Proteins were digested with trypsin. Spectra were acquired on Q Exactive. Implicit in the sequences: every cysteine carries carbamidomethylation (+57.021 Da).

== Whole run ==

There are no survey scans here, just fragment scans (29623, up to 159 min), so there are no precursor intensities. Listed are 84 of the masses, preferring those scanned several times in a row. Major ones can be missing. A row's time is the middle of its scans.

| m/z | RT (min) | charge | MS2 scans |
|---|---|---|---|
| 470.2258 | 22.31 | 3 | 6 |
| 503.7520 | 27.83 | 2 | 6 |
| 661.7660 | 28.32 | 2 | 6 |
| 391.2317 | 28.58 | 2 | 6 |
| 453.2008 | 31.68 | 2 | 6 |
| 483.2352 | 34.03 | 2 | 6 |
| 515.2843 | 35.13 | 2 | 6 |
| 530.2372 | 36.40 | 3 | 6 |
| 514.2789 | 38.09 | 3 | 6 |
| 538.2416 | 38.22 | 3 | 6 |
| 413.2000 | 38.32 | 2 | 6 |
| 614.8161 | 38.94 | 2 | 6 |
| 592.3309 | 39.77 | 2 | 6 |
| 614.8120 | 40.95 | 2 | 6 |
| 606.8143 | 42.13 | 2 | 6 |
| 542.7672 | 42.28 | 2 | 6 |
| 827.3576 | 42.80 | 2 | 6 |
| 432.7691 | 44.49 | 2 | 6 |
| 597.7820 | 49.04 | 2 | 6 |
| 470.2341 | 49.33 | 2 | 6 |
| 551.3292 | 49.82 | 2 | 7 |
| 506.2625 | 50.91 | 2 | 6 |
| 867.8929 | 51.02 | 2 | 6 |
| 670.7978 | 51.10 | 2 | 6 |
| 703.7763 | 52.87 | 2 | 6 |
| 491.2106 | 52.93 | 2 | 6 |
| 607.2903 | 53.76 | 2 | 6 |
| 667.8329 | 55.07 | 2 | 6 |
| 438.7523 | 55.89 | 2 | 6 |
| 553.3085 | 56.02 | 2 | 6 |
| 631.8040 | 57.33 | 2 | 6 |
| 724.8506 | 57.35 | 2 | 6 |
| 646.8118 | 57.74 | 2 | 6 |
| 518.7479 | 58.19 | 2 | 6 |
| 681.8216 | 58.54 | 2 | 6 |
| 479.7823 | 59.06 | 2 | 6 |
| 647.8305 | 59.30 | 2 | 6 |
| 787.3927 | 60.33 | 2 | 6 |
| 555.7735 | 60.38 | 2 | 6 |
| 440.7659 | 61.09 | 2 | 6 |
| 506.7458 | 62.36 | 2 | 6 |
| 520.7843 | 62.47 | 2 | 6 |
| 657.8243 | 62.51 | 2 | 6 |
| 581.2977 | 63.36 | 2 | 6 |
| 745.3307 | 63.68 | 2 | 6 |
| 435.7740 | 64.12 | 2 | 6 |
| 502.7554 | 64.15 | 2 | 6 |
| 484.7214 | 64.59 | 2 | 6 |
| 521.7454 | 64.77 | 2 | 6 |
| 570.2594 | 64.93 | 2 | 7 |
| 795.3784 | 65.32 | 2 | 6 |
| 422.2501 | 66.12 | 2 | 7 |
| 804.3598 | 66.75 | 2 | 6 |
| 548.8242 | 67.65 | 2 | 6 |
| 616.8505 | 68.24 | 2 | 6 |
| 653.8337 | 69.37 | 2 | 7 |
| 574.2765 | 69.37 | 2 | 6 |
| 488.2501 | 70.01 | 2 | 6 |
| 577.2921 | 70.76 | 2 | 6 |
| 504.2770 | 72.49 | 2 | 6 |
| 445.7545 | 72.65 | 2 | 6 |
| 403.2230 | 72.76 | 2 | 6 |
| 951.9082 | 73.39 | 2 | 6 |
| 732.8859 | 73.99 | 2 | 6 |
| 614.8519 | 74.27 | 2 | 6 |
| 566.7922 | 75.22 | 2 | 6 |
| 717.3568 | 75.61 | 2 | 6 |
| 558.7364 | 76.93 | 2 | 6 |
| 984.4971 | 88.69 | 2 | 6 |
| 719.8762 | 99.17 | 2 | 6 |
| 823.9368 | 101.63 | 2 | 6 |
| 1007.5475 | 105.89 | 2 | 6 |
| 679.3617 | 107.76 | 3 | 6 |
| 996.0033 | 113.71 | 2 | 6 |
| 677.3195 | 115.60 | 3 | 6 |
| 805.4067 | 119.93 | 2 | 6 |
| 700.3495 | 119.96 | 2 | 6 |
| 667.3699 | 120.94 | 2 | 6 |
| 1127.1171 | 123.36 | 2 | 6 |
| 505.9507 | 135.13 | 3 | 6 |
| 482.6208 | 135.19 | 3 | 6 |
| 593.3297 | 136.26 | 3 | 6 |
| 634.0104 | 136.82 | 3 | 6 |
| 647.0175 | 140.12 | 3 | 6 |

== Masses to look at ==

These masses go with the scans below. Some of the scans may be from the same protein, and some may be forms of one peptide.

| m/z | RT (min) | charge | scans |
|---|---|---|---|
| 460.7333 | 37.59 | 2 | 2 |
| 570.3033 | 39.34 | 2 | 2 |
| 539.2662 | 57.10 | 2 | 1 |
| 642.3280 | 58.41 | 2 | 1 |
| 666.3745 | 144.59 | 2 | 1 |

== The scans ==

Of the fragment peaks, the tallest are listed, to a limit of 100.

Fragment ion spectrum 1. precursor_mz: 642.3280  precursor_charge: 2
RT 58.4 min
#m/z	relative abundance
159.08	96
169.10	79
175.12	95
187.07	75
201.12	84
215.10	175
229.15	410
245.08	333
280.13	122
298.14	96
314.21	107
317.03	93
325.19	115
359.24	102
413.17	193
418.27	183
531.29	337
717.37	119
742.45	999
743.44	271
Ion assignments: 280.13 = b3-18, 298.14 = b3, 325.19 = PVQ internal, 413.17 = b4, 418.27 = y4, 742.45 = y7
Peptide call: [-17.0265]-QSVDEPVQTGLK - 0.90

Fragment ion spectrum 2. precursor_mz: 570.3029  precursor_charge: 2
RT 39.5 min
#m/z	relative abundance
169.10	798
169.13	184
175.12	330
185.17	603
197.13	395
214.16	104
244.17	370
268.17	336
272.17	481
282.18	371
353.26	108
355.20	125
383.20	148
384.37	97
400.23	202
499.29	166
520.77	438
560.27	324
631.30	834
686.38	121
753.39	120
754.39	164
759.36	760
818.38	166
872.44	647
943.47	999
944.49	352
Ion assignments: 169.10 = PA internal, 169.13 = a2, 175.12 = y1, 197.13 = b2, 268.17 = b3, 282.18 = PAL internal, 383.20 = y3-17, 400.23 = y3, 520.77 = y9^2, 560.27 = y4, 631.30 = y5, 759.36 = y6, 872.44 = y7, 943.47 = y8
Peptide call: VPALQACPQR - 0.99

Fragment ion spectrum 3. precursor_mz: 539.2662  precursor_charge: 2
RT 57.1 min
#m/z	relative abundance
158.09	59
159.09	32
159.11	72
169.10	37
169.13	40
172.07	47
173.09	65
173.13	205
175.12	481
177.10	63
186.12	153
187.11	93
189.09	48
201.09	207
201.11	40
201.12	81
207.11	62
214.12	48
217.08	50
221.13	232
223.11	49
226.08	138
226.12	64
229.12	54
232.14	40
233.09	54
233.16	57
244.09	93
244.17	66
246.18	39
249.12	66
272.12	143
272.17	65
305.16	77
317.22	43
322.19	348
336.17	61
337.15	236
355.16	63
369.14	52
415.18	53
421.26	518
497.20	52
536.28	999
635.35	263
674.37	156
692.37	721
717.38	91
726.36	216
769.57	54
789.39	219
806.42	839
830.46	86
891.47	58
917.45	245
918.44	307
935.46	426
Ion assignments: 158.09 = y1-17, 172.07 = NG internal, 173.09 = AE-28 internal, 175.12 = y1, 201.09 = AE internal, 226.08 = EN-18 internal, 244.09 = EN internal, 272.12 = b3, 305.16 = y2-17, 322.19 = y2, 369.14 = b4-17, 421.26 = y3, 536.28 = y4, 635.35 = y5, 674.37 = y6-18, 692.37 = y6, 789.39 = y7-17, 806.42 = y7, 917.45 = y8-18, 918.44 = y8-17, 935.46 = y8
Peptide call: AAENGVDVFR - 0.90

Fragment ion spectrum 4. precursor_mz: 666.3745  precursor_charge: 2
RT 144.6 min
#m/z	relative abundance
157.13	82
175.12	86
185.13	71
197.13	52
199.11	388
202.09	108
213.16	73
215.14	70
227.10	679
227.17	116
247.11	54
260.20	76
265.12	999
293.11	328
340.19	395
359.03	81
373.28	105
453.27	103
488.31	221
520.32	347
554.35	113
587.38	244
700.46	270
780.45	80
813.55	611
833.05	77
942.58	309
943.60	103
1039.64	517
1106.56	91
Ion assignments: 199.11 = EP-28 internal, 213.16 = LV internal, 227.10 = EP internal, 227.17 = LL internal, 260.20 = y2, 265.12 = a2, 293.11 = b2, 340.19 = PEL internal, 373.28 = y3, 453.27 = PELL internal, 488.31 = y4, 520.32 = y9^2, 587.38 = y5, 700.46 = y6, 813.55 = y7, 942.58 = y8, 1039.64 = y9
Peptide call: YEPELLVDLLK - 0.99

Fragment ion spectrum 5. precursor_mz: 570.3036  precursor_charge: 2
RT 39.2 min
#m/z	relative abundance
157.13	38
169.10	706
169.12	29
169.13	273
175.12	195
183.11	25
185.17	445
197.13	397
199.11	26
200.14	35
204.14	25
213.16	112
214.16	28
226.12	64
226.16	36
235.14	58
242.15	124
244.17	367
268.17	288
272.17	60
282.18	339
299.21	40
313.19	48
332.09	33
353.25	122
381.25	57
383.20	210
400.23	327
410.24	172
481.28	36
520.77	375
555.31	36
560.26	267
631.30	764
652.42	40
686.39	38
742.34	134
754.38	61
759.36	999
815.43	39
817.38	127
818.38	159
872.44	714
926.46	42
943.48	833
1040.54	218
Same precursor as scan 2 and at about the same time. Recurring here: that scan's y1, y3, y4, y5, y6, y7, y8 and y9^2.
Ion assignments: 169.10 = PA internal, 169.13 = a2, 175.12 = y1, 197.13 = b2, 214.16 = LQ-28 internal, 226.12 = PQ internal, 242.15 = LQ internal, 268.17 = b3, 282.18 = PAL internal, 313.19 = ALQ internal, 353.25 = a4, 381.25 = b4, 383.20 = y3-17, 400.23 = y3, 410.24 = PALQ internal, 520.77 = y9^2, 560.26 = y4, 631.30 = y5, 742.34 = y6-17, 759.36 = y6, 872.44 = y7, 926.46 = y8-17, 943.48 = y8, 1040.54 = y9
Peptide call: VPALQACPQR - 0.99

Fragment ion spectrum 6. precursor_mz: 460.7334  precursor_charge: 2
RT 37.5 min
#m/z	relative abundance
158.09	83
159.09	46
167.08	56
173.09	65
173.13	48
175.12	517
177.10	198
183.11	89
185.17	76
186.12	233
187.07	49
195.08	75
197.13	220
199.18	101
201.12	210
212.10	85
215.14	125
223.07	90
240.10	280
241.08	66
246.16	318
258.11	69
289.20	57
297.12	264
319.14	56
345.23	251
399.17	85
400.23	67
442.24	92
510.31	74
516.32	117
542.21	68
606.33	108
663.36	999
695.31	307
Ion assignments: 158.09 = y1-17, 175.12 = y1, 240.10 = b2-18, 241.08 = b2-17, 246.16 = y2, 258.11 = b2, 297.12 = b3-18, 319.14 = GFN internal, 345.23 = y3, 442.24 = y4-17, 606.33 = y5, 663.36 = y6
Peptide call: EQGFNVAR - 0.99

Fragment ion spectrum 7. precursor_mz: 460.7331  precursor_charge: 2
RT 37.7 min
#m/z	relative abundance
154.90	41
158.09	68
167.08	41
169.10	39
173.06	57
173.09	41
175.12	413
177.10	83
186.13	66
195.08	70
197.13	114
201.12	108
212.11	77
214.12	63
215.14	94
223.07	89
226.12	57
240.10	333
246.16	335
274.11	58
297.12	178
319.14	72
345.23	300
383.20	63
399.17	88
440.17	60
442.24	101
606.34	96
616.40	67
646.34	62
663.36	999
The same precursor as scan 6 and at about the same time. Recurring here: that scan's y1, y2, y3, y5 and y6.
Ion assignments: 158.09 = y1-17, 175.12 = y1, 186.13 = NV-28 internal, 214.12 = NV internal, 240.10 = b2-18, 246.16 = y2, 297.12 = b3-18, 319.14 = GFN internal, 345.23 = y3, 442.24 = y4-17, 606.34 = y5, 663.36 = y6
Peptide call: EQGFNVAR - 0.98

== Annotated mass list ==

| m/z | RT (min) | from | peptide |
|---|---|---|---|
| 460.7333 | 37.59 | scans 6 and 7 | EQGFNVAR |
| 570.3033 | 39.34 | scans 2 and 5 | VPALQACPQR |
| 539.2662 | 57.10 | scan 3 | AAENGVDVFR |
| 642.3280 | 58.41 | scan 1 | [-17.0265]-QSVDEPVQTGLK |
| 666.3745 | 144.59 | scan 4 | YEPELLVDLLK |